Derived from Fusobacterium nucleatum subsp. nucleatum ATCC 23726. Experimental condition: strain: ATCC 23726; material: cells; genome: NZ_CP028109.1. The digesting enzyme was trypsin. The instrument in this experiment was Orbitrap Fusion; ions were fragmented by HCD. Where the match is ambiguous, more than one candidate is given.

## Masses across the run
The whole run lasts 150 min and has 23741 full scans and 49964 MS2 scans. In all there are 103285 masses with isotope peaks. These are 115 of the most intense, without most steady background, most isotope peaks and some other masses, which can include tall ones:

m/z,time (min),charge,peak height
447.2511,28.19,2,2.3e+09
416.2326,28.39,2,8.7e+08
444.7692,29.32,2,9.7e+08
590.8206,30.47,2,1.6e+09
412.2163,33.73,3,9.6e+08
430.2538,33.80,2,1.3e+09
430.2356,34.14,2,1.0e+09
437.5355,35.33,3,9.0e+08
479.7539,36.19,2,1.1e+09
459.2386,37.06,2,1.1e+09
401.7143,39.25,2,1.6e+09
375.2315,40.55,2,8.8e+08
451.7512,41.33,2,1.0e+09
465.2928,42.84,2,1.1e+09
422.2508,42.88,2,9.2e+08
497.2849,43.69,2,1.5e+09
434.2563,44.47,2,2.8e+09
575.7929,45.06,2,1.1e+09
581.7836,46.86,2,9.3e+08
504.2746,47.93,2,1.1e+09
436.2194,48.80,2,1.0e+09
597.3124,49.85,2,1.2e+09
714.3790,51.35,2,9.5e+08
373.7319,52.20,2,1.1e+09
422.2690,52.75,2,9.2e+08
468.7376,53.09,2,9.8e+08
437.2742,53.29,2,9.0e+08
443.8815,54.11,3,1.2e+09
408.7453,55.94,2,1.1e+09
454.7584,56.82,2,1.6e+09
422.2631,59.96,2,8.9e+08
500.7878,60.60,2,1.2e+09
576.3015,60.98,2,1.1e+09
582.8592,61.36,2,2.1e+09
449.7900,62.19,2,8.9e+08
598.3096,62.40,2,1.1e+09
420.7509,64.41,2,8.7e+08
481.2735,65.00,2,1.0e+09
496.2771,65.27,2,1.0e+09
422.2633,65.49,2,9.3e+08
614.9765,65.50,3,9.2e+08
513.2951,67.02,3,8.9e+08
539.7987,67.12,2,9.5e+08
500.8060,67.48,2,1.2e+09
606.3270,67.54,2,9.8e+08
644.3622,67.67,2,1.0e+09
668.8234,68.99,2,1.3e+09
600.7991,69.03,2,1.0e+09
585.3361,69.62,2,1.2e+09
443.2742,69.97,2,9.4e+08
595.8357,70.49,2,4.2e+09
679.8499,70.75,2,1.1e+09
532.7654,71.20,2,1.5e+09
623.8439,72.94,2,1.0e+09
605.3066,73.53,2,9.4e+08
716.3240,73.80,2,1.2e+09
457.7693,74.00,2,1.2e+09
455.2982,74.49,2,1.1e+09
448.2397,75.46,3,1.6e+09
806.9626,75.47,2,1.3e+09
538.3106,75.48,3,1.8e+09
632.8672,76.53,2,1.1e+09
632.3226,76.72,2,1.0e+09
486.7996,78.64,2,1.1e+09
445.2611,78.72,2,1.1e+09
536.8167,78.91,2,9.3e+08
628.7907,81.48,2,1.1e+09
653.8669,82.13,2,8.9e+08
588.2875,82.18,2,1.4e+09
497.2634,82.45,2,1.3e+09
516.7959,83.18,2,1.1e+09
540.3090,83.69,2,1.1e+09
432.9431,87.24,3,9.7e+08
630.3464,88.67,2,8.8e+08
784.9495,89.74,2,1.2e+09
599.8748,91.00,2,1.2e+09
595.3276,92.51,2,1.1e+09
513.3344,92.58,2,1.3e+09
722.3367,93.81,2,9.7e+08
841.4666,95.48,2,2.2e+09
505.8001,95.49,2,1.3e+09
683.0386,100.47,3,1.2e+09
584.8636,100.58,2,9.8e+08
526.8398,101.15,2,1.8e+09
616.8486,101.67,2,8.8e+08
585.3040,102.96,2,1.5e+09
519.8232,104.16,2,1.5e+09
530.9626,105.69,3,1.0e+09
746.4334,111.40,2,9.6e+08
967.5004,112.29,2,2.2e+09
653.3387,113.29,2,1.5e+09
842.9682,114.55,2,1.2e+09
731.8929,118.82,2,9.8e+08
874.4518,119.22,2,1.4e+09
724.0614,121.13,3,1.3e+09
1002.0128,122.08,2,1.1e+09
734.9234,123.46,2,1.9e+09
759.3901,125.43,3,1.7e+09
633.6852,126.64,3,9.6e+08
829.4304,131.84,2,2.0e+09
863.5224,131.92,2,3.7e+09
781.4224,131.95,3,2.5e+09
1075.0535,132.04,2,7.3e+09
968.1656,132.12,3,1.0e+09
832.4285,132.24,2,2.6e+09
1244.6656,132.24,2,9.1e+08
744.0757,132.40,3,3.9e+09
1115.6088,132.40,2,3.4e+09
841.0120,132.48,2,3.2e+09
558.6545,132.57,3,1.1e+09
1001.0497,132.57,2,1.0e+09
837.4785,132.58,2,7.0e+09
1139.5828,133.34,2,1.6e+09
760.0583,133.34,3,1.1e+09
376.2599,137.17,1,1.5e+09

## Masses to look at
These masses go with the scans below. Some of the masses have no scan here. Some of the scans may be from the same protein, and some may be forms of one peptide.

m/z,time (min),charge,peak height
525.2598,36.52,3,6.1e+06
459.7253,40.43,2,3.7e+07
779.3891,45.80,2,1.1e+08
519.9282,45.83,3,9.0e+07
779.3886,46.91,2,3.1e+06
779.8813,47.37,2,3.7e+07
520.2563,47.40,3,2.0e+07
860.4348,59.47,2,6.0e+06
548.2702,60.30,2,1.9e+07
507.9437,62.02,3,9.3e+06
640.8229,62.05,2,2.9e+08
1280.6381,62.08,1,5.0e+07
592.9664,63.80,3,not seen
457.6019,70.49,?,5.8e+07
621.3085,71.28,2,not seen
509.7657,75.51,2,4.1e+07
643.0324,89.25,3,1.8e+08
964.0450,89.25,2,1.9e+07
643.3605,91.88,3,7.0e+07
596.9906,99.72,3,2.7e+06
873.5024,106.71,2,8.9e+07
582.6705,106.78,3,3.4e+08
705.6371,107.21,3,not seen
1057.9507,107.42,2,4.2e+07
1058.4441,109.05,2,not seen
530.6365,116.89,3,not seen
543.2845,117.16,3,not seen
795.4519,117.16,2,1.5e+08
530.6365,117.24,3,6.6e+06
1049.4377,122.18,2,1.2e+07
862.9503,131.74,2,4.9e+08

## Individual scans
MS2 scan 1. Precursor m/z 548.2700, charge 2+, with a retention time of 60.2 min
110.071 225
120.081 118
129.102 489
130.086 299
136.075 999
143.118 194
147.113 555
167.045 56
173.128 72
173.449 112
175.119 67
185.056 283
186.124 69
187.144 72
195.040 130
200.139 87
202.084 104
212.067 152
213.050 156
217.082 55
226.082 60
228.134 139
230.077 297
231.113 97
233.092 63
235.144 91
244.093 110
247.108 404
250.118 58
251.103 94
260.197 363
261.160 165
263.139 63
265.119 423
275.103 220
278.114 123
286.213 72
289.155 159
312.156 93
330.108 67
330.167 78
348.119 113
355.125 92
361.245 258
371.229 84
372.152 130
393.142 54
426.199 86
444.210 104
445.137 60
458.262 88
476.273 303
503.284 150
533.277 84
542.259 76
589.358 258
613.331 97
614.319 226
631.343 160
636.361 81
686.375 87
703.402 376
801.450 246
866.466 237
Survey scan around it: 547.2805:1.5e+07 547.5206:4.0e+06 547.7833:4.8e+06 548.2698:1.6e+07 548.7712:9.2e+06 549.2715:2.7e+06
Peak assignments: {"147.113": "y1", "260.197": "y2", "361.245": "y3", "476.273": "y4", "589.358": "y5", "703.402": "y6", "866.466": "y7", "230.077": "b2", "393.142": "b3", "129.102": "y1-H2O", "130.086": "y1-NH3", "458.262": "y4-H2O", "686.375": "y6-NH3", "212.067": "b2-H2O", "213.050": "b2-NH3", "202.084": "a2", "200.139": "int. NI-CO", "217.082": "int. DT", "228.134": "int. NI", "250.118": "int. NY-CO", "278.114": "int. NY", "312.156": "int. IDT-H2O", "330.167": "int. IDT", "444.210": "int. NIDT", "136.075": "immonium Y"}
Possible identities:
- N[Deamidated]NYNIDTIK, likely, 75%
- NN[Deamidated]YNIDTIK, long shot, 20%
Too few site-determining ions to place the modification firmly.

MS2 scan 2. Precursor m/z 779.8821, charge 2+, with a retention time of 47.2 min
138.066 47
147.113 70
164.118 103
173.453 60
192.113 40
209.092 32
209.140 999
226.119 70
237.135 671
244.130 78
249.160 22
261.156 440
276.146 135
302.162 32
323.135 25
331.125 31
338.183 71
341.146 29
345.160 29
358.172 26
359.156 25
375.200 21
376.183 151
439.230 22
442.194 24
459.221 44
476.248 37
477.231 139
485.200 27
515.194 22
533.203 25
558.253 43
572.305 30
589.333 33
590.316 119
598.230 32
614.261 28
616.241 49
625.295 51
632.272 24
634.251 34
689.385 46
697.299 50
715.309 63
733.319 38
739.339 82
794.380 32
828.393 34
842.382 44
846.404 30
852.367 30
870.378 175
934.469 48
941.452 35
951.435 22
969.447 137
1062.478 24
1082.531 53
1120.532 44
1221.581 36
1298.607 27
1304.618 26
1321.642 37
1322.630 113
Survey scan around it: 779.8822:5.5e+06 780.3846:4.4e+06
Peak assignments: {"147.113": "y1", "261.156": "y2", "376.183": "y3", "477.231": "y4", "590.316": "y5", "689.385": "y6", "934.469": "y9", "1120.532": "y11", "1221.581": "y12", "1322.630": "y13", "237.135": "b2", "338.183": "b3", "439.230": "b4", "625.295": "b6", "739.339": "b8", "870.378": "b9", "969.447": "b10", "1082.531": "b11", "1298.607": "b13", "244.130": "y2-NH3", "358.172": "y3-H2O", "359.156": "y3-NH3", "459.221": "y4-H2O", "572.305": "y5-H2O", "1304.618": "y13-H2O", "852.367": "b9-H2O", "951.435": "b10-H2O", "209.140": "a2", "842.382": "a9", "941.452": "a10", "331.125": "int. TN[Deamidated]N", "345.160": "int. GGMV"}
Possible identities:
- HVTTGEGGMVLTN[Deamidated]NK, near certain, 99%

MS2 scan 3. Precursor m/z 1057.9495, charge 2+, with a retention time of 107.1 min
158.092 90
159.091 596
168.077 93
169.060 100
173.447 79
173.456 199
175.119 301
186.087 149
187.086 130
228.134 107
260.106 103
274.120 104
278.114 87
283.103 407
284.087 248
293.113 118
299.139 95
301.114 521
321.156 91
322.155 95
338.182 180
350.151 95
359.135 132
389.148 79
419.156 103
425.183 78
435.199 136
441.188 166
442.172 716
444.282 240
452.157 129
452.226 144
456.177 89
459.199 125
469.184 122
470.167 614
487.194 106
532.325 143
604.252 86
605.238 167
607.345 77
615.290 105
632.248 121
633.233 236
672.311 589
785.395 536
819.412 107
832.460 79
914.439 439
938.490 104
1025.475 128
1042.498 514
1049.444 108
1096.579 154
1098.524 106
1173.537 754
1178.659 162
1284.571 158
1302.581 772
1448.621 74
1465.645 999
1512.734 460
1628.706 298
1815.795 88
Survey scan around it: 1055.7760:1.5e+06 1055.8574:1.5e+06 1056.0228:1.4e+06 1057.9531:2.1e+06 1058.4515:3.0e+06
Peak assignments: {"175.119": "y1", "338.182": "y2", "452.226": "y3", "615.290": "y4", "672.311": "y5", "785.395": "y6", "914.439": "y7", "1042.498": "y8", "1173.537": "y9", "1302.581": "y10", "1465.645": "y11", "1628.706": "y12", "186.087": "b2", "301.114": "b3", "487.194": "b4", "321.156": "y2-NH3", "435.199": "y3-NH3", "1025.475": "y8-NH3", "1284.571": "y10-H2O", "1448.621": "y11-NH3", "168.077": "b2-H2O", "169.060": "b2-NH3", "283.103": "b3-H2O", "284.087": "b3-NH3", "469.184": "b4-H2O", "470.167": "b4-NH3", "632.248": "b5-H2O", "633.233": "b5-NH3", "158.092": "a2", "459.199": "a4", "1049.444": "precursor-NH3²⁺", "260.106": "int. MQ", "278.114": "int. YN", "293.113": "int. YE", "322.155": "int. WY-CO", "350.151": "int. WY", "359.135": "int. GDW", "389.148": "int. EMQ", "456.177": "int. YYE", "159.091": "immonium W"}
Possible identities:
- QGDWYYEMQELGYNYR, near certain, 99%

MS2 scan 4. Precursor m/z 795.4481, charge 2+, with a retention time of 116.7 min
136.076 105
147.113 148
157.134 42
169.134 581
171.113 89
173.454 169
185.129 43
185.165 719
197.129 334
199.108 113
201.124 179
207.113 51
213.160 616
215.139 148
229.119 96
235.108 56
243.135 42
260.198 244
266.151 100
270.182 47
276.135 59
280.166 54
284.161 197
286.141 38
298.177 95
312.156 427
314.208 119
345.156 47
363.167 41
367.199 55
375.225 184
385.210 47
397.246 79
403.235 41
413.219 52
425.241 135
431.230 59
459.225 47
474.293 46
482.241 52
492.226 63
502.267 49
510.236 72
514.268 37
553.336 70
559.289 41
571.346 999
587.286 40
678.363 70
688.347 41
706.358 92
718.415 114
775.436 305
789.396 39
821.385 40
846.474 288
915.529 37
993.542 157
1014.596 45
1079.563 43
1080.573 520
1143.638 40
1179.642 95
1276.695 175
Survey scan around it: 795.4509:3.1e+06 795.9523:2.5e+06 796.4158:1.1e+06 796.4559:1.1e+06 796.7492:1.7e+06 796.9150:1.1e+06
Peak assignments: {"147.113": "y1", "260.198": "y2", "375.225": "y3", "474.293": "y4", "571.346": "y5", "718.415": "y6", "775.436": "y7", "846.474": "y8", "993.542": "y9", "1080.573": "y10", "1179.642": "y11", "1276.695": "y12", "213.160": "b2", "314.208": "b3", "553.336": "y5-H2O", "185.165": "a2", "169.134": "int. PV-CO", "171.113": "int. TP-CO", "197.129": "int. PV", "199.108": "int. TP", "201.124": "int. DL-CO", "207.113": "int. SF-CO", "215.139": "int. IT", "229.119": "int. DL", "235.108": "int. SF", "266.151": "int. PVS-H2O", "276.135": "int. FAG", "280.166": "int. TPV-H2O", "284.161": "int. PVS", "298.177": "int. TPV", "312.156": "int. PVD", "363.167": "int. SFAG", "385.210": "int. TPVS", "425.241": "int. PVDL", "431.230": "int. PVSF", "459.225": "int. FPVD", "502.267": "int. PVSFA", "559.289": "int. PVSFAG"}
Possible identities:
- VITPVSFAGFPVDLK, near certain, 99%

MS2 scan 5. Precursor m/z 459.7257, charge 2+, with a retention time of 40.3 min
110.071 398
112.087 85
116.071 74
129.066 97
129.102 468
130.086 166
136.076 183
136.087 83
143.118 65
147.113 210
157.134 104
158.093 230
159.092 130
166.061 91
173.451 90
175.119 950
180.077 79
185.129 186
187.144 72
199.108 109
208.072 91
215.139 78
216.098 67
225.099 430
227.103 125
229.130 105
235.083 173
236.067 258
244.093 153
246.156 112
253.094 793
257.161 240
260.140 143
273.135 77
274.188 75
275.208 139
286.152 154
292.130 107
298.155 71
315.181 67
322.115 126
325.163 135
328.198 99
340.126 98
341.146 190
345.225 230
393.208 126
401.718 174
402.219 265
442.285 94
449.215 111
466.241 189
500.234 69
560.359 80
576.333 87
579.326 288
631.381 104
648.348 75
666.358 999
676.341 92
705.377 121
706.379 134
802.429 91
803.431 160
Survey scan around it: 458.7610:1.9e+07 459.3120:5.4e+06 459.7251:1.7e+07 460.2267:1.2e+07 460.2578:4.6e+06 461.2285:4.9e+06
Peak assignments: {"175.119": "y1", "466.241": "y3", "579.326": "y4", "666.358": "y5", "253.094": "b2", "340.126": "b3", "158.093": "y1-NH3", "286.152": "y2-NH3", "449.215": "y3-NH3", "648.348": "y5-H2O", "393.208": "y6-H2O²⁺", "235.083": "b2-H2O", "322.115": "b3-H2O", "225.099": "a2", "292.130": "int. YQ", "110.071": "immonium H", "112.087": "immonium R-NH3", "136.076": "immonium Y"}
Possible identities:
- DHSLYQR, near certain, 99%

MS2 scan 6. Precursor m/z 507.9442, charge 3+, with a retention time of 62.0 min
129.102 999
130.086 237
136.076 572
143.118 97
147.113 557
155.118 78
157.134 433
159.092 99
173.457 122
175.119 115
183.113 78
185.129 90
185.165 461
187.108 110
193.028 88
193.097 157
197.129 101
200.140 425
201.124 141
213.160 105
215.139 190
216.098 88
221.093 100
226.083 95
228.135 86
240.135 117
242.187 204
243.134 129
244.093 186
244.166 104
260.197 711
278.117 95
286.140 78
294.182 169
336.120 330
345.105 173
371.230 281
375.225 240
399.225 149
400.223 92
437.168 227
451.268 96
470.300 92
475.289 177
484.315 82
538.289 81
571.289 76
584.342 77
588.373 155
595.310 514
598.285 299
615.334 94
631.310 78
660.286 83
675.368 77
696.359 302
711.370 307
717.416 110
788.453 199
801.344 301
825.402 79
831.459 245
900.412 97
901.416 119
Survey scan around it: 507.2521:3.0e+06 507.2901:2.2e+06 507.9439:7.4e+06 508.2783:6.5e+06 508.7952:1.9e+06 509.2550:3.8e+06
Peak assignments: {"147.113": "y1", "260.197": "y2", "375.225": "y3", "538.289": "y4", "595.310": "y5", "696.359": "y6", "825.402": "y7", "242.187": "b2", "371.230": "b3", "484.315": "b4", "129.102": "y1-H2O", "130.086": "y1-NH3", "336.120": "int. GYD", "437.168": "int. TGYD", "470.300": "int. KEIV", "136.076": "immonium Y"}
Possible identities:
- IKEIVNETGYDIK, near certain, 99%
Looks chimeric with: ALNELGGTLK [z=2] - b2 185.129, y5 475.289, y6 588.373, y7 717.416, y8 831.459

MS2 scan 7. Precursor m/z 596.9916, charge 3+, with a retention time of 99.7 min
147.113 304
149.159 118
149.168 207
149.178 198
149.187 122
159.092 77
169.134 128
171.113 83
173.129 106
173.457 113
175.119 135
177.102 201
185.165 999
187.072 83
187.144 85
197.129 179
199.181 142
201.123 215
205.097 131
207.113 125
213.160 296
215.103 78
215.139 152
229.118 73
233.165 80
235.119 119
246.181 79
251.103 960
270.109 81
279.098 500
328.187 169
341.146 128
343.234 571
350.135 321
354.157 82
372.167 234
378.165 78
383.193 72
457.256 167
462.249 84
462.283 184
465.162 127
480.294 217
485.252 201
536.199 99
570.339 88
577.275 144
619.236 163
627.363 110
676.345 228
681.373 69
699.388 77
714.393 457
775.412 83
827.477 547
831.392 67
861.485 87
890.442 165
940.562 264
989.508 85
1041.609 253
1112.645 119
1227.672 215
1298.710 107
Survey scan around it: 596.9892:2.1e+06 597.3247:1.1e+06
Peak assignments: {"147.113": "y1", "246.181": "y2", "343.234": "y3", "480.294": "y4", "627.363": "y5", "714.393": "y6", "827.477": "y7", "940.562": "y8", "1041.609": "y9", "1112.645": "y10", "1227.672": "y11", "1298.710": "y12", "213.160": "b2", "328.187": "b3", "462.283": "y4-H2O", "831.392": "b8-H2O", "185.165": "a2", "350.135": "int. DYA", "354.157": "int. SFH-H2O", "372.167": "int. SFH", "378.165": "int. VDY", "465.162": "int. DYAD", "485.252": "int. LSFH"}
Possible identities:
- IVDYADATILSFHPVK, near certain, 99%

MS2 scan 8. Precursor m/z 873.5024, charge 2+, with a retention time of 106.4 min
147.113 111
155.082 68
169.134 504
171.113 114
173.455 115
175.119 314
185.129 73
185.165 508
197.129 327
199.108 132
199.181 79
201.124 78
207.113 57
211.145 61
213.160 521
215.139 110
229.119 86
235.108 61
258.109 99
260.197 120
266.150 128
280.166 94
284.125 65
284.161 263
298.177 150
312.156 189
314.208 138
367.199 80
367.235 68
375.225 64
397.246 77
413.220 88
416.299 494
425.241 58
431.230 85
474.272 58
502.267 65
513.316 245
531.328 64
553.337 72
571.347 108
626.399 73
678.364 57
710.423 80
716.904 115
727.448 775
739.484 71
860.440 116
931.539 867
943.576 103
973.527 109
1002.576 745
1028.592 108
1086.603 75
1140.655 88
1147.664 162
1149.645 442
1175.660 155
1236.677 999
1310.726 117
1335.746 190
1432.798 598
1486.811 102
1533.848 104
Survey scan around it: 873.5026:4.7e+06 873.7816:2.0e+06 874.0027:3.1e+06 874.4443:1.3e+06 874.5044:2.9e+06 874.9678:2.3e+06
Against scan 4, the neutral mass is about 156.11 Da heavier. Recurring here: scan 4's b2 and b3. Moved by the same mass: that scan's y2 to 416.299 (y3 here), y3 to 531.328 (y4 here), y5 to 727.448 (y6 here), y7 to 931.539 (y8 here), y8 to 1002.576 (y9 here).
Peak assignments: {"175.119": "y1", "416.299": "y3", "531.328": "y4", "727.448": "y6", "931.539": "y8", "1002.576": "y9", "1149.645": "y10", "1236.677": "y11", "1335.746": "y12", "1432.798": "y13", "716.904": "y13²⁺", "1533.848": "y14", "213.160": "b2", "314.208": "b3", "513.316": "y4-H2O", "710.423": "y6-NH3", "185.165": "a2", "169.134": "int. PV-CO", "171.113": "int. TP-CO", "197.129": "int. PV", "199.108": "int. TP", "201.124": "int. DL-CO", "207.113": "int. SF-CO", "215.139": "int. IT", "229.119": "int. DL", "235.108": "int. SF", "266.150": "int. PVS-H2O", "280.166": "int. TPV-H2O", "284.161": "int. PVS", "298.177": "int. TPV", "312.156": "int. PVD", "425.241": "int. PVDL", "431.230": "int. PVSF", "502.267": "int. PVSFA", "553.337": "int. PVDLK"}
Possible identities:
- VITPVSFAGFPVDLKR, near certain, 99%

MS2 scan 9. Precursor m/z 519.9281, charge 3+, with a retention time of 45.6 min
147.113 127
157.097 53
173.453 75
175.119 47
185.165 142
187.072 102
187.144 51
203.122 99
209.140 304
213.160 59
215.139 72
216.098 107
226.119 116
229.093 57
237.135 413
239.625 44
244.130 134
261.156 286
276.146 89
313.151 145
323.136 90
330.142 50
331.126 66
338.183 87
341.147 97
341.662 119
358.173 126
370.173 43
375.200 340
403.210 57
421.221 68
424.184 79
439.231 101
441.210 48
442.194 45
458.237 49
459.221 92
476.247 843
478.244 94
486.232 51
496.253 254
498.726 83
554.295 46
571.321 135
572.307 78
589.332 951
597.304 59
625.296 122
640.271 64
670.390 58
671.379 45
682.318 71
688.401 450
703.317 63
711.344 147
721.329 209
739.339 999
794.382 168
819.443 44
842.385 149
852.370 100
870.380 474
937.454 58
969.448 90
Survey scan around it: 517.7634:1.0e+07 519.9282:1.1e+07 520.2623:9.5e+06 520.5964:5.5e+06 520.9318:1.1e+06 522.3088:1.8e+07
Relative to scan 2, the neutral mass is about 0.99 Da lighter. Recurring here: that scan's b3, b4, b6, b8, b9, b10, y1 and y2. Shifted by that mass: scan 2's y3 to 375.200, y4 to 476.247, y5 to 589.332, y6 to 688.401.
Peak assignments: {"147.113": "y1", "261.156": "y2", "375.200": "y3", "476.247": "y4", "589.332": "y5", "688.401": "y6", "819.443": "y7", "237.135": "b2", "338.183": "b3", "439.231": "b4", "496.253": "b5", "625.296": "b6", "313.151": "b6²⁺", "682.318": "b7", "341.662": "b7²⁺", "739.339": "b8", "370.173": "b8²⁺", "870.380": "b9", "969.448": "b10", "244.130": "y2-NH3", "358.173": "y3-NH3", "458.237": "y4-H2O", "459.221": "y4-NH3", "571.321": "y5-H2O", "572.307": "y5-NH3", "670.390": "y6-H2O", "671.379": "y6-NH3", "421.221": "b4-H2O", "478.244": "b5-H2O", "239.625": "b5-H2O²⁺", "721.329": "b8-H2O", "852.370": "b9-H2O", "209.140": "a2", "597.304": "a6", "711.344": "a8", "842.385": "a9", "185.165": "int. VL-CO", "187.072": "int. GE", "187.144": "int. LT-CO", "213.160": "int. VL", "215.139": "int. LT", "216.098": "int. TN", "229.093": "int. NN", "330.142": "int. TNN"}
Possible identities:
- HVTTGEGGMVLTNNK, near certain, 99%

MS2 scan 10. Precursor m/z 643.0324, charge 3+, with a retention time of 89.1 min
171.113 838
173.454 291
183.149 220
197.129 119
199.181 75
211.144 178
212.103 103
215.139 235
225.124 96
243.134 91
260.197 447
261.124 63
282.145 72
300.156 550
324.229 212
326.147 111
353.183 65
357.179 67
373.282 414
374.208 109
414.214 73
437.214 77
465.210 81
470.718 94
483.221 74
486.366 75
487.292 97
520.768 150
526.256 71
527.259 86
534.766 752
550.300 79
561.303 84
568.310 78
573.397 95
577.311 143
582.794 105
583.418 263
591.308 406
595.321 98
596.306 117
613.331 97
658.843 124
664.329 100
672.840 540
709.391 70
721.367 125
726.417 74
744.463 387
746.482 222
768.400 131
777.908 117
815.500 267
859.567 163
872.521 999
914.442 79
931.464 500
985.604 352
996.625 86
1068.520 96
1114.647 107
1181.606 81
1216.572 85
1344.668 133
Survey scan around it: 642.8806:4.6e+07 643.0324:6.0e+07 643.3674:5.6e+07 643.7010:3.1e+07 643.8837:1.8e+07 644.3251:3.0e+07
Peak assignments: {"260.197": "y2", "373.282": "y3", "486.366": "y4", "583.418": "y5", "746.482": "y6", "859.567": "y7", "996.625": "y8", "768.400": "b7", "931.464": "b8", "1068.520": "b9", "534.766": "b9²⁺", "1181.606": "b10", "591.308": "b10²⁺", "1344.668": "b11", "672.840": "b11²⁺", "721.367": "b12²⁺", "777.908": "b13²⁺", "437.214": "b4-NH3", "550.300": "b5-NH3", "914.442": "b8-NH3", "526.256": "b9-NH3²⁺", "582.794": "b10-NH3²⁺", "183.149": "int. PI-CO", "211.144": "int. PI", "212.103": "int. PN", "261.124": "int. YP", "324.229": "int. PIL", "326.147": "int. PNN", "374.208": "int. LYP", "414.214": "int. YHL", "487.292": "int. LYPI"}
Possible identities:
- KPNNLNSYHLYPILLK, near certain, 99%

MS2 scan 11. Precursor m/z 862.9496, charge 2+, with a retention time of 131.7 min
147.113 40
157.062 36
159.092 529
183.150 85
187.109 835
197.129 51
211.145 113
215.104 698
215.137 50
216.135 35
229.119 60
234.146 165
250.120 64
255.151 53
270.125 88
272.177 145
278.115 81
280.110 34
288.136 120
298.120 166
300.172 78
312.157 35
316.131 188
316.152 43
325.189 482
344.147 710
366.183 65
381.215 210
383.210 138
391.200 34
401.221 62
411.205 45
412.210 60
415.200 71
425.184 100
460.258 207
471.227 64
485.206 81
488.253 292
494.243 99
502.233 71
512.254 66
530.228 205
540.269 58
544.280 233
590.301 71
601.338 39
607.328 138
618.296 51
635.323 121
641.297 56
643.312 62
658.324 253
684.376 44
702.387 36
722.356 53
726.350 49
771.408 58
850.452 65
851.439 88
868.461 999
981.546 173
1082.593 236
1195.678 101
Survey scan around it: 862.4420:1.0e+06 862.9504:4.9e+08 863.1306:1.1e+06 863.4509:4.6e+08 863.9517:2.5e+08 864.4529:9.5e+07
Peak assignments: {"147.113": "y1", "234.146": "y2", "381.215": "y3", "544.280": "y4", "658.324": "y5", "771.408": "y6", "868.461": "y7", "981.546": "y8", "1082.593": "y9", "1195.678": "y10", "215.104": "b2", "344.147": "b3", "530.228": "b4", "643.312": "b5", "216.135": "y2-H2O", "641.297": "y5-NH3", "850.452": "y7-H2O", "851.439": "y7-NH3", "726.350": "b6-H2O", "187.109": "a2", "316.152": "a3", "502.233": "a4", "183.150": "int. LP-CO", "211.145": "int. LP", "229.119": "int. VE", "250.120": "int. NY-CO", "272.177": "int. WL-CO", "278.115": "int. NY", "288.136": "int. EW-CO", "298.120": "int. EW-H2O", "300.172": "int. WL", "316.131": "int. EW", "325.189": "int. PLN", "383.210": "int. WLT-H2O", "391.200": "int. LNY", "401.221": "int. WLT", "415.200": "int. VEW", "425.184": "int. NYF", "488.253": "int. PLNY", "635.323": "int. PLNYF", "722.356": "int. PLNYFS", "159.092": "immonium W"}
Possible identities:
- DVEWLTLPLNYFSK, near certain, 99%

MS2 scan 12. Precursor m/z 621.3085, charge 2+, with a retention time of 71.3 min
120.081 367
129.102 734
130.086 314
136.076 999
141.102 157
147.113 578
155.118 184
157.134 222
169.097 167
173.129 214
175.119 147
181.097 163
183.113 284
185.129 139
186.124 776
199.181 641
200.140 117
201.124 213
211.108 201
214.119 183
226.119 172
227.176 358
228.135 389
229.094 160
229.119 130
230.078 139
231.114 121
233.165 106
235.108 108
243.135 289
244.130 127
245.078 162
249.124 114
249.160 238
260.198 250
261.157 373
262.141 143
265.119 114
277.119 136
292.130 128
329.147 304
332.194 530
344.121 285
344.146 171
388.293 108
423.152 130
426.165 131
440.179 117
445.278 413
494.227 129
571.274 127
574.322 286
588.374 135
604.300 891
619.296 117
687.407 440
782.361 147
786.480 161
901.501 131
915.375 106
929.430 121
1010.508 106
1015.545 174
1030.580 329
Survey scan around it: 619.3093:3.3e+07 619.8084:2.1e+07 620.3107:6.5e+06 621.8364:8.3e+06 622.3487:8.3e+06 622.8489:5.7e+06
Peak assignments: {"147.113": "y1", "260.198": "y2", "619.296": "y5", "782.361": "y6", "929.430": "y7", "185.129": "b2", "129.102": "y1-H2O", "130.086": "y1-NH3", "157.134": "a2", "426.165": "int. FYD", "120.081": "immonium F", "136.076": "immonium Y"}
Possible identities:
- IAQFYDEN[Deamidated]LK, very likely, 85%

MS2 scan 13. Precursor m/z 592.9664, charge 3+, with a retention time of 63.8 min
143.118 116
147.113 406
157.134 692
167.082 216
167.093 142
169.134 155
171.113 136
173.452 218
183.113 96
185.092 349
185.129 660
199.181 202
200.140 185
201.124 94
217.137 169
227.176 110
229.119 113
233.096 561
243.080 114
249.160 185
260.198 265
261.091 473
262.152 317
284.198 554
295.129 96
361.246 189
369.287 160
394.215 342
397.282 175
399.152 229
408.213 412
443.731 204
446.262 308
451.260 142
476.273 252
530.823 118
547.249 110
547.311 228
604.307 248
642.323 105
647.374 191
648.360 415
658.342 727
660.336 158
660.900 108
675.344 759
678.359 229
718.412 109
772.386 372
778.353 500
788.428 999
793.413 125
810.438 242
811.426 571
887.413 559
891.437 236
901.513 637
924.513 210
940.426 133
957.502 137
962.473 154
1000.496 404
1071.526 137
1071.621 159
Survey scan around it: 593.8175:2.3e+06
Peak assignments: {"262.152": "y2", "778.353": "y7", "891.437": "y8", "962.473": "y9", "227.176": "b2", "678.359": "b6", "408.213": "b7²⁺", "443.731": "b8²⁺", "199.181": "a2"}
Possible identities:
- ILH[Carbamidomethyl]DAAHAIGAIC[Carbamidomethyl]DSR, long shot, 30%
- [Carbamidomethyl]-ILHDAAHAIGAIC[Carbamidomethyl]DSR, long shot, 5%
Too few site-determining ions to place the modification firmly.

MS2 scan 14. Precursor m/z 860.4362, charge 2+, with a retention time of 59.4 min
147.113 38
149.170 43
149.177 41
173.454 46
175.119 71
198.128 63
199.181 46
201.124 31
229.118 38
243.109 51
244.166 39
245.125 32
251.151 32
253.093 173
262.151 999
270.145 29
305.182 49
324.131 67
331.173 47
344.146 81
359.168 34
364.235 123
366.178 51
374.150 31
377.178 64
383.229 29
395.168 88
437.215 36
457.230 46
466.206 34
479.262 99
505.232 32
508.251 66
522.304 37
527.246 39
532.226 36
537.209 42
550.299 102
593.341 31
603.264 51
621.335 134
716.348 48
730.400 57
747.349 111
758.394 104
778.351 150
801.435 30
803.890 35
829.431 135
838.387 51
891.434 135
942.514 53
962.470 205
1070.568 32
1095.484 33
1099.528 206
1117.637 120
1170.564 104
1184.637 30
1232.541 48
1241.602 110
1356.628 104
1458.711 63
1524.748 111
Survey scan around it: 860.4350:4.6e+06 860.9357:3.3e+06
Peak assignments: {"175.119": "y1", "262.151": "y2", "377.178": "y3", "537.209": "y4", "778.351": "y7", "891.434": "y8", "962.470": "y9", "1099.528": "y10", "1170.564": "y11", "1241.602": "y12", "1356.628": "y13", "747.349": "y14²⁺", "803.890": "y15²⁺", "364.235": "b3", "479.262": "b4", "550.299": "b5", "621.335": "b6", "758.394": "b7", "829.431": "b8", "942.514": "b9", "1070.568": "b11", "1458.711": "b14", "245.125": "y2-NH3", "359.168": "y3-H2O", "437.215": "y8-H2O²⁺", "199.181": "a2", "522.304": "a5", "593.341": "a6", "730.400": "a7", "801.435": "a8", "251.151": "int. LH", "253.093": "int. HD", "324.131": "int. HDA", "366.178": "int. LHD", "395.168": "int. HDAA"}
Possible identities:
- ILHDAAHAIGAIC[Carbamidomethyl]DSR, near certain, 99%

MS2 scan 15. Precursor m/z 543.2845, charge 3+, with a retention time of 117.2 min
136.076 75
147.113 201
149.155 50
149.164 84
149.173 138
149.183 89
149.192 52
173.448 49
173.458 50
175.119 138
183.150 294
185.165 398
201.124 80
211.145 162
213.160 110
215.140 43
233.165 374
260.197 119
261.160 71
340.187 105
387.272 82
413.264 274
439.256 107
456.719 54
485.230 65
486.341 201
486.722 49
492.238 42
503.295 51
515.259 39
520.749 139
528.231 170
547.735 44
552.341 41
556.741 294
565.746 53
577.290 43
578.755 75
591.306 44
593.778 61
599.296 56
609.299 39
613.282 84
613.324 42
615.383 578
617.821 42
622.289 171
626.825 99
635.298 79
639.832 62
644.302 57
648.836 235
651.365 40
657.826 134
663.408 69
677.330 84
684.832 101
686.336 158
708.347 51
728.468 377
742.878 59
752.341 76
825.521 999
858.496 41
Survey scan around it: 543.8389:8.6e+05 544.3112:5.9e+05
Peak assignments: no assignments
Possible identities: no reliable match

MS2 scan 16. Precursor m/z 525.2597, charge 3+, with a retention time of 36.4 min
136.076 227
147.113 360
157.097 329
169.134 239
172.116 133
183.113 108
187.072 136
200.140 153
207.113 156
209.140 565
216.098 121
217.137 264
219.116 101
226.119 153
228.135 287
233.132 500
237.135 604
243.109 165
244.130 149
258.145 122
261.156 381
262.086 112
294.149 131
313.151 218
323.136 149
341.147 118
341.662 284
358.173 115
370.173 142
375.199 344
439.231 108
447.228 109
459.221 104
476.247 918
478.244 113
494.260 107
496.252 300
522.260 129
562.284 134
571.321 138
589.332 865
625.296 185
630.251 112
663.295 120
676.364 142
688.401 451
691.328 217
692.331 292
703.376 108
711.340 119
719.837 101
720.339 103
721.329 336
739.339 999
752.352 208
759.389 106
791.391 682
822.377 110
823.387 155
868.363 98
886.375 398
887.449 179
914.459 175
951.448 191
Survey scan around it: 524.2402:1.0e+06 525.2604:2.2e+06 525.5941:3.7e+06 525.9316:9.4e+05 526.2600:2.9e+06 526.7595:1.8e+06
Against scan 9, the neutral mass is about 15.99 Da heavier. Shared peaks include that scan's b8, b8²⁺, y1, y2, y3, y4, y5 and y6. Moved by the same mass: that scan's b9 to 886.375.
Peak assignments: {"147.113": "y1", "261.156": "y2", "375.199": "y3", "476.247": "y4", "589.332": "y5", "688.401": "y6", "237.135": "b2", "439.231": "b4", "496.252": "b5", "625.296": "b6", "313.151": "b6²⁺", "341.662": "b7²⁺", "739.339": "b8", "370.173": "b8²⁺", "886.375": "b9", "244.130": "y2-NH3", "358.173": "y3-NH3", "459.221": "y4-NH3", "571.321": "y5-H2O", "478.244": "b5-H2O", "721.329": "b8-H2O", "822.377": "b9-CH4SO", "868.363": "b9-H2O", "209.140": "a2", "711.340": "a8", "187.072": "int. GE", "216.098": "int. TN", "262.086": "int. GGM[Oxidation]"}
Possible identities:
- HVTTGEGGM[Oxidation]VLTNNK, near certain, 99%
Looks chimeric with: VGAATEVEM[Oxidation]K [z=2] - b2 157.097, b3 228.135, y2 294.149, y4 522.260, y6 752.352, y7 823.387, y9 951.448

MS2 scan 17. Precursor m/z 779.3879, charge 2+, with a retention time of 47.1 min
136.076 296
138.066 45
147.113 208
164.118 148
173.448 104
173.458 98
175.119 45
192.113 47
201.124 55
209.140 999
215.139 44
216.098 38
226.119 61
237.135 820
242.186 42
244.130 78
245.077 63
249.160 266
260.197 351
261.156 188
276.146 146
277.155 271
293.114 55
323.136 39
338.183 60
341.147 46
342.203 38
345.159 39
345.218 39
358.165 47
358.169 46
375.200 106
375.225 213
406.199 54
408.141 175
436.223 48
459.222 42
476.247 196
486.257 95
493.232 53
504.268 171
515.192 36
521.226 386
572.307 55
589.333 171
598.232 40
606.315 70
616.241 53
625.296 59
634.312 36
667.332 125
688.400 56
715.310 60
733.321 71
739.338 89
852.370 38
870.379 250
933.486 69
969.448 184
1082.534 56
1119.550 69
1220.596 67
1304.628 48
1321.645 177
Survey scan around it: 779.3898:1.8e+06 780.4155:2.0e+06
The same neutral mass as scan 9, at another charge. The peaks in common include that scan's b9, b10, y1, y2, y3, y4, y5 and y6.
Peak assignments: {"147.113": "y1", "261.156": "y2", "375.200": "y3", "476.247": "y4", "589.333": "y5", "688.400": "y6", "933.486": "y9", "1119.550": "y11", "1220.596": "y12", "1321.645": "y13", "237.135": "b2", "338.183": "b3", "625.296": "b6", "739.338": "b8", "870.379": "b9", "969.448": "b10", "1082.534": "b11", "244.130": "y2-NH3", "358.169": "y3-NH3", "459.222": "y4-NH3", "572.307": "y5-NH3", "1304.628": "y13-NH3", "852.370": "b9-H2O", "209.140": "a2", "201.124": "int. VT", "215.139": "int. LT", "216.098": "int. TN", "345.159": "int. GGMV"}
Possible identities:
- HVTTGEGGMVLTNNK, near certain, 99%

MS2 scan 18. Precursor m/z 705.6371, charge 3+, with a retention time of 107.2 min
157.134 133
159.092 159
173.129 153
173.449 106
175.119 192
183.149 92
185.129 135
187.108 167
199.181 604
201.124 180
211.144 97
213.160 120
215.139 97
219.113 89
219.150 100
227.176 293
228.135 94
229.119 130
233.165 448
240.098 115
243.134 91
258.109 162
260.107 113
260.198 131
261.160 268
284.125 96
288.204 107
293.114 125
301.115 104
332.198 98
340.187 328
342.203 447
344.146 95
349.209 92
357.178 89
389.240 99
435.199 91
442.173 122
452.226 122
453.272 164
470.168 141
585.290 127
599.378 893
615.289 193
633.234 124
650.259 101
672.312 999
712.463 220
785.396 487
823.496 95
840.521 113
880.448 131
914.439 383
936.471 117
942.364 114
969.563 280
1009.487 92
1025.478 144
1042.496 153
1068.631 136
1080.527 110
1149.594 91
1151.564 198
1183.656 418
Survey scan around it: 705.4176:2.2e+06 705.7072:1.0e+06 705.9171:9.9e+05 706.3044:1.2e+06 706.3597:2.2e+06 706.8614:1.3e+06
Same neutral mass as scan 3, in a different charge state and at about the same time. The peaks in common include scan 3's b3, y1, y3, y4, y5, y6, y7 and y8.
Peak assignments: {"175.119": "y1", "452.226": "y3", "615.289": "y4", "672.312": "y5", "785.396": "y6", "914.439": "y7", "1042.496": "y8", "301.115": "b3", "650.259": "b5", "942.364": "b7", "435.199": "y3-NH3", "1025.478": "y8-NH3", "470.168": "b4-NH3", "633.234": "b5-NH3", "159.092": "immonium W"}
Possible identities:
- QGDWYYEMQELGYNYR, near certain, 99%
Looks chimeric with: LFAAETAMEVTTK [z=2] - b2 261.160, b3 332.198, y3 349.209, y8 880.448, y9 1009.487, y10 1080.527, y11 1151.564

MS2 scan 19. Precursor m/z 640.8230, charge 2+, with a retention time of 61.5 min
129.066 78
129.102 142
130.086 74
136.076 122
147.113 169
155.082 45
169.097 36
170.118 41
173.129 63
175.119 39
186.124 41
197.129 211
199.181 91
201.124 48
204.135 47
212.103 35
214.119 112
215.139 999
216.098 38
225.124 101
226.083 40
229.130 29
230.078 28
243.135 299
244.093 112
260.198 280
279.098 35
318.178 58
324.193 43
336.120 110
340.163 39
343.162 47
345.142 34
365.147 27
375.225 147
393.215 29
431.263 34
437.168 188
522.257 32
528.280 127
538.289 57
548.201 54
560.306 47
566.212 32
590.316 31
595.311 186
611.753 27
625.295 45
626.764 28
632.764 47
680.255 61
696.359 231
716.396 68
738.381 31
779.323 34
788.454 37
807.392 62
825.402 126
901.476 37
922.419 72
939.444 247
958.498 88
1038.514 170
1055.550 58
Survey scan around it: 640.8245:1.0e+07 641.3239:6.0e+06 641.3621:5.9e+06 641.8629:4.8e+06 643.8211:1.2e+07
Relative to scan 6, the neutral mass is about 241.18 Da lighter. Recurring here: that scan's y1, y2, y3, y4, y5, y6 and y7. Shifted by that mass: that scan's b4 to 243.135 (b2 here).
Peak assignments: {"147.113": "y1", "260.198": "y2", "375.225": "y3", "538.289": "y4", "595.311": "y5", "696.359": "y6", "825.402": "y7", "939.444": "y8", "1038.514": "y9", "243.135": "b2", "129.102": "y1-H2O", "130.086": "y1-NH3", "807.392": "y7-H2O", "922.419": "y8-NH3", "225.124": "b2-H2O", "324.193": "b3-H2O", "215.139": "a2", "186.124": "int. VN-CO", "214.119": "int. VN", "216.098": "int. NE-CO", "226.083": "int. NE-H2O", "244.093": "int. NE", "279.098": "int. YD", "336.120": "int. GYD", "343.162": "int. VNE", "345.142": "int. NET", "437.168": "int. TGYD", "136.076": "immonium Y"}
Possible identities:
- EIVNETGYDIK, near certain, 99%

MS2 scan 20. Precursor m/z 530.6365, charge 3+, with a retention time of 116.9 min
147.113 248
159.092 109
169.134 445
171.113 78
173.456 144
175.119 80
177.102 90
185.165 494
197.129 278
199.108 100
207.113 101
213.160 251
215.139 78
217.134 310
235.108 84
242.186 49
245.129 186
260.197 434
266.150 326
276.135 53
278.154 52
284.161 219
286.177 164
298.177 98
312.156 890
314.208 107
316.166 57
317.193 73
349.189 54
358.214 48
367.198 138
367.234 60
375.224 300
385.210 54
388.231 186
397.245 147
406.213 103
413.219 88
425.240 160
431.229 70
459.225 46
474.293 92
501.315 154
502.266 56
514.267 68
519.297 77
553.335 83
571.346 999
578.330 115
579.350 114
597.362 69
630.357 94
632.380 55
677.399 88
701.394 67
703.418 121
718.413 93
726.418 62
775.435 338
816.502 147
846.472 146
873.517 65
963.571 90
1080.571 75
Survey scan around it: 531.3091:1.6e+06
The same neutral mass as scan 4, in a different charge state and at about the same time. Shared peaks include that scan's y2, y3, y4, y5, y6, y7, y8 and y10.
Peak assignments: {"147.113": "y1", "260.197": "y2", "375.224": "y3", "474.293": "y4", "571.346": "y5", "286.177": "y5²⁺", "718.413": "y6", "775.435": "y7", "846.472": "y8", "1080.571": "y10", "213.160": "b2", "314.208": "b3", "597.362": "b6", "242.186": "y2-H2O", "553.335": "y5-H2O", "701.394": "y6-NH3", "579.350": "b6-H2O", "726.418": "b7-H2O", "185.165": "a2", "169.134": "int. PV-CO", "171.113": "int. TP-CO", "197.129": "int. PV", "199.108": "int. TP", "207.113": "int. SF-CO", "215.139": "int. IT", "217.134": "int. FP-CO", "235.108": "int. SF", "245.129": "int. FP", "266.150": "int. PVS-H2O", "276.135": "int. FAG", "284.161": "int. PVS", "298.177": "int. TPV", "312.156": "int. PVD", "385.210": "int. TPVS", "425.240": "int. PVDL", "431.229": "int. PVSF", "459.225": "int. FPVD", "502.266": "int. PVSFA"}
Possible identities:
- VITPVSFAGFPVDLK, near certain, 99%

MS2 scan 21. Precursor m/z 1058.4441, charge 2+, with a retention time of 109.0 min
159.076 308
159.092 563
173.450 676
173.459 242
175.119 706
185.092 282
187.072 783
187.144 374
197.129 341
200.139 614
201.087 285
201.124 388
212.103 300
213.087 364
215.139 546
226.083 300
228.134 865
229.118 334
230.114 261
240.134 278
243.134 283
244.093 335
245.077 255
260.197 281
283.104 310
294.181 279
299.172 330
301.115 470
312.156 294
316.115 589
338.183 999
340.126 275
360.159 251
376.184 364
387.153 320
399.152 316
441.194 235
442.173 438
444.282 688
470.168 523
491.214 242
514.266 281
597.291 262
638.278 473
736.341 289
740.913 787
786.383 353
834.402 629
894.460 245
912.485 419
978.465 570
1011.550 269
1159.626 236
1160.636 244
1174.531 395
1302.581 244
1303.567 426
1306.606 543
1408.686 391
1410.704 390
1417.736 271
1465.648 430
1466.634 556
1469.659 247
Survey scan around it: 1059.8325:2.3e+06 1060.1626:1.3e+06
Against scan 18, this peptide measures about 0.98 Da heavier. Recurring here: scan 18's b3 and y1. Moved by the same mass: that scan's y6 to 786.383.
Peak assignments: {"175.119": "y1", "338.183": "y2", "786.383": "y6", "1174.531": "y9", "1303.567": "y10", "1466.634": "y11", "301.115": "b3", "283.104": "b3-H2O", "470.168": "b4-NH3", "159.092": "immonium W"}
Possible identities:
- QGDWYYEMQELGYN[Deamidated]YR, very likely, 85%

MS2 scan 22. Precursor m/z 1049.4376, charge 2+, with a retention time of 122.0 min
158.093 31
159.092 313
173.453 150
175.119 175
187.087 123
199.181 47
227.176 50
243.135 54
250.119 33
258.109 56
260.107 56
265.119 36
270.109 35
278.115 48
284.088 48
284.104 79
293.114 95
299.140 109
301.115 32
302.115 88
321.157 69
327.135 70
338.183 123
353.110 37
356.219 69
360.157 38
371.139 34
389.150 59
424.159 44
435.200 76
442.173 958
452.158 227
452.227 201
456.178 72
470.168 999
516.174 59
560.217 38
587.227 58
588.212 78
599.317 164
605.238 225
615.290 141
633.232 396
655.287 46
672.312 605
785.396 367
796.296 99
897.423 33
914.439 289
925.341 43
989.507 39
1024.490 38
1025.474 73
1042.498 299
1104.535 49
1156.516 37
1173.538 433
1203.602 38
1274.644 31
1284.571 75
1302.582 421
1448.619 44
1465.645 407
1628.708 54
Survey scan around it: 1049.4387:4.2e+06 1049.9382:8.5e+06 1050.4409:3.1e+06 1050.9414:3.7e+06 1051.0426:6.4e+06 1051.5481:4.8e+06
Relative to scan 3, this peptide measures about 17.02 Da lighter. Recurring here: scan 3's y5, y6, y7, y8, y9, y10, y11 and y12. Moved by the same mass: scan 3's b3 to 284.088, b4 to 470.168.
Peak assignments: {"175.119": "y1", "338.183": "y2", "452.227": "y3", "615.290": "y4", "672.312": "y5", "785.396": "y6", "914.439": "y7", "1042.498": "y8", "1173.538": "y9", "1302.582": "y10", "1465.645": "y11", "1628.708": "y12", "284.088": "b3", "470.168": "b4", "633.232": "b5", "796.296": "b6", "925.341": "b7", "158.093": "y1-NH3", "321.157": "y2-NH3", "435.200": "y3-NH3", "655.287": "y5-NH3", "1024.490": "y8-H2O", "1025.474": "y8-NH3", "1156.516": "y9-NH3", "1284.571": "y10-H2O", "1448.619": "y11-NH3", "452.158": "b4-H2O", "442.173": "a4", "605.238": "a5", "243.135": "int. EL", "250.119": "int. YN-CO", "258.109": "int. QE", "260.107": "int. MQ", "265.119": "int. YE-CO", "278.115": "int. YN", "293.114": "int. YE", "299.140": "int. YY-CO", "302.115": "int. DW", "327.135": "int. YY", "371.139": "int. EMQ-H2O", "389.150": "int. EMQ", "456.178": "int. YYE", "159.092": "immonium W"}
Possible identities:
- [Gln->pyro-Glu]-QGDWYYEMQELGYNYR, near certain, 99%

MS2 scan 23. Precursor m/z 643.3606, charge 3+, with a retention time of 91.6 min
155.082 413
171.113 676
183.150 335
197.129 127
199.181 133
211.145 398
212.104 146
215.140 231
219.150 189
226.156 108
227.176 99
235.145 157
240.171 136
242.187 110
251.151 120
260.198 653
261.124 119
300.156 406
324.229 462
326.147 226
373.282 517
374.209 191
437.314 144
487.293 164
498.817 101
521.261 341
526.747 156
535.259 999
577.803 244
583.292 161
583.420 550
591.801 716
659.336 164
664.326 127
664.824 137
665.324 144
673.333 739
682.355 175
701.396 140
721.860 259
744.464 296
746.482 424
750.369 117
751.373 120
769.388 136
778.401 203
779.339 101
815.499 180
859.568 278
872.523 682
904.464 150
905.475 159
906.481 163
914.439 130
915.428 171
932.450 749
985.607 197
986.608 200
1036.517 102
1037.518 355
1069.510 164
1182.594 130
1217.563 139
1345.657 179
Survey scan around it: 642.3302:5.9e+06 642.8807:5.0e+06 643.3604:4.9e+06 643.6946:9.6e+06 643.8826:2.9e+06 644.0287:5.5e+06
Peak assignments: {"260.198": "y2", "373.282": "y3", "583.420": "y5", "746.482": "y6", "859.568": "y7", "498.817": "y8²⁺", "226.156": "b2", "682.355": "b6", "769.388": "b7", "932.450": "b8", "1069.510": "b9", "535.259": "b9²⁺", "1182.594": "b10", "591.801": "b10²⁺", "1345.657": "b11", "673.333": "b11²⁺", "721.860": "b12²⁺", "778.401": "b13²⁺", "242.187": "y2-H2O", "665.324": "b6-NH3", "751.373": "b7-H2O", "914.439": "b8-H2O", "915.428": "b8-NH3", "526.747": "b9-NH3²⁺", "583.292": "b10-NH3²⁺", "664.326": "b11-H2O²⁺", "664.824": "b11-NH3²⁺", "183.150": "int. PI-CO", "199.181": "int. IL-CO", "211.145": "int. PI", "227.176": "int. IL", "251.151": "int. HL", "261.124": "int. YP", "324.229": "int. PIL", "374.209": "int. LYP", "437.314": "int. PILL", "487.293": "int. LYPI"}
Possible identities:
- KPN[Deamidated]NLNSYHLYPILLK, long shot, 35%
- KPNN[Deamidated]LNSYHLYPILLK, long shot, 35%
- KPNNLN[Deamidated]SYHLYPILLK, long shot, 30%
Too few site-determining ions to place the modification firmly.

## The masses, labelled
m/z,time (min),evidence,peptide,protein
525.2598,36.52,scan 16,HVTTGEGGM[Oxidation]VLTNNK,pseC
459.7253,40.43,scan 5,DHSLYQR,pseC
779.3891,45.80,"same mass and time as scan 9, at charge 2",HVTTGEGGMVLTNNK,pseC
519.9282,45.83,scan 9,HVTTGEGGMVLTNNK,pseC
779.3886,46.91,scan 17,HVTTGEGGMVLTNNK,pseC
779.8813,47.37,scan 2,HVTTGEGGMVLTN[Deamidated]NK,pseC
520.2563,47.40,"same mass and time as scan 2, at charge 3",HVTTGEGGMVLTN[Deamidated]NK,pseC
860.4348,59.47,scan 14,ILHDAAHAIGAIC[Carbamidomethyl]DSR,pseC
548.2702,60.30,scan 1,N[Deamidated]NYNIDTIK (site uncertain),pseC
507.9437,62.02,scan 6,IKEIVNETGYDIK,pseC
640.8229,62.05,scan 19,EIVNETGYDIK,pseC
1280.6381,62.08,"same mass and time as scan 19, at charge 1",EIVNETGYDIK,pseC
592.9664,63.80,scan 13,ILH[Carbamidomethyl]DAAHAIGAIC[Carbamidomethyl]DSR (only a guess),"pseC, if the peptide is right"
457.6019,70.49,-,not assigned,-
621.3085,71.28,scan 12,IAQFYDEN[Deamidated]LK,pseC
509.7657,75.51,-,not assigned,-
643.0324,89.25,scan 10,KPNNLNSYHLYPILLK,pseC
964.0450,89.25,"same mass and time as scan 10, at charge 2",KPNNLNSYHLYPILLK,pseC
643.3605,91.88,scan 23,KPN[Deamidated]NLNSYHLYPILLK (site uncertain),pseC
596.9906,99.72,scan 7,IVDYADATILSFHPVK,pseC
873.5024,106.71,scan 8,VITPVSFAGFPVDLKR,pseC
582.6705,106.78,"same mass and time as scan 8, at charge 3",VITPVSFAGFPVDLKR,pseC
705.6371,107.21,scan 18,QGDWYYEMQELGYNYR,pseC
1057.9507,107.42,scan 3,QGDWYYEMQELGYNYR,pseC
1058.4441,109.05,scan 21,QGDWYYEMQELGYN[Deamidated]YR,pseC
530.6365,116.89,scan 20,VITPVSFAGFPVDLK,pseC
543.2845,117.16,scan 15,not assigned,-
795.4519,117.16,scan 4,VITPVSFAGFPVDLK,pseC
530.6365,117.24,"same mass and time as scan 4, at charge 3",VITPVSFAGFPVDLK,pseC
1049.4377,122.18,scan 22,[Gln->pyro-Glu]-QGDWYYEMQELGYNYR,pseC
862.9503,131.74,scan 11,DVEWLTLPLNYFSK,pseC

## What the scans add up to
- Scans 1, 2, 3, 4, 5, 6, 7, 8, 9, 10, 11, 12, 14, 16, 17, 18, 19, 20, 21, 22 and 23: 13 peptides of UDP-4-keto-6-deoxy-N-acetylglucosamine 4-aminotransferase (pseC, D5RFF7). These scans cover residues 104-112, 123-167, 169-199, 224-239, 256-262, 265-288 and 302-317 of its 400 residues. Scan 13 may belong here too.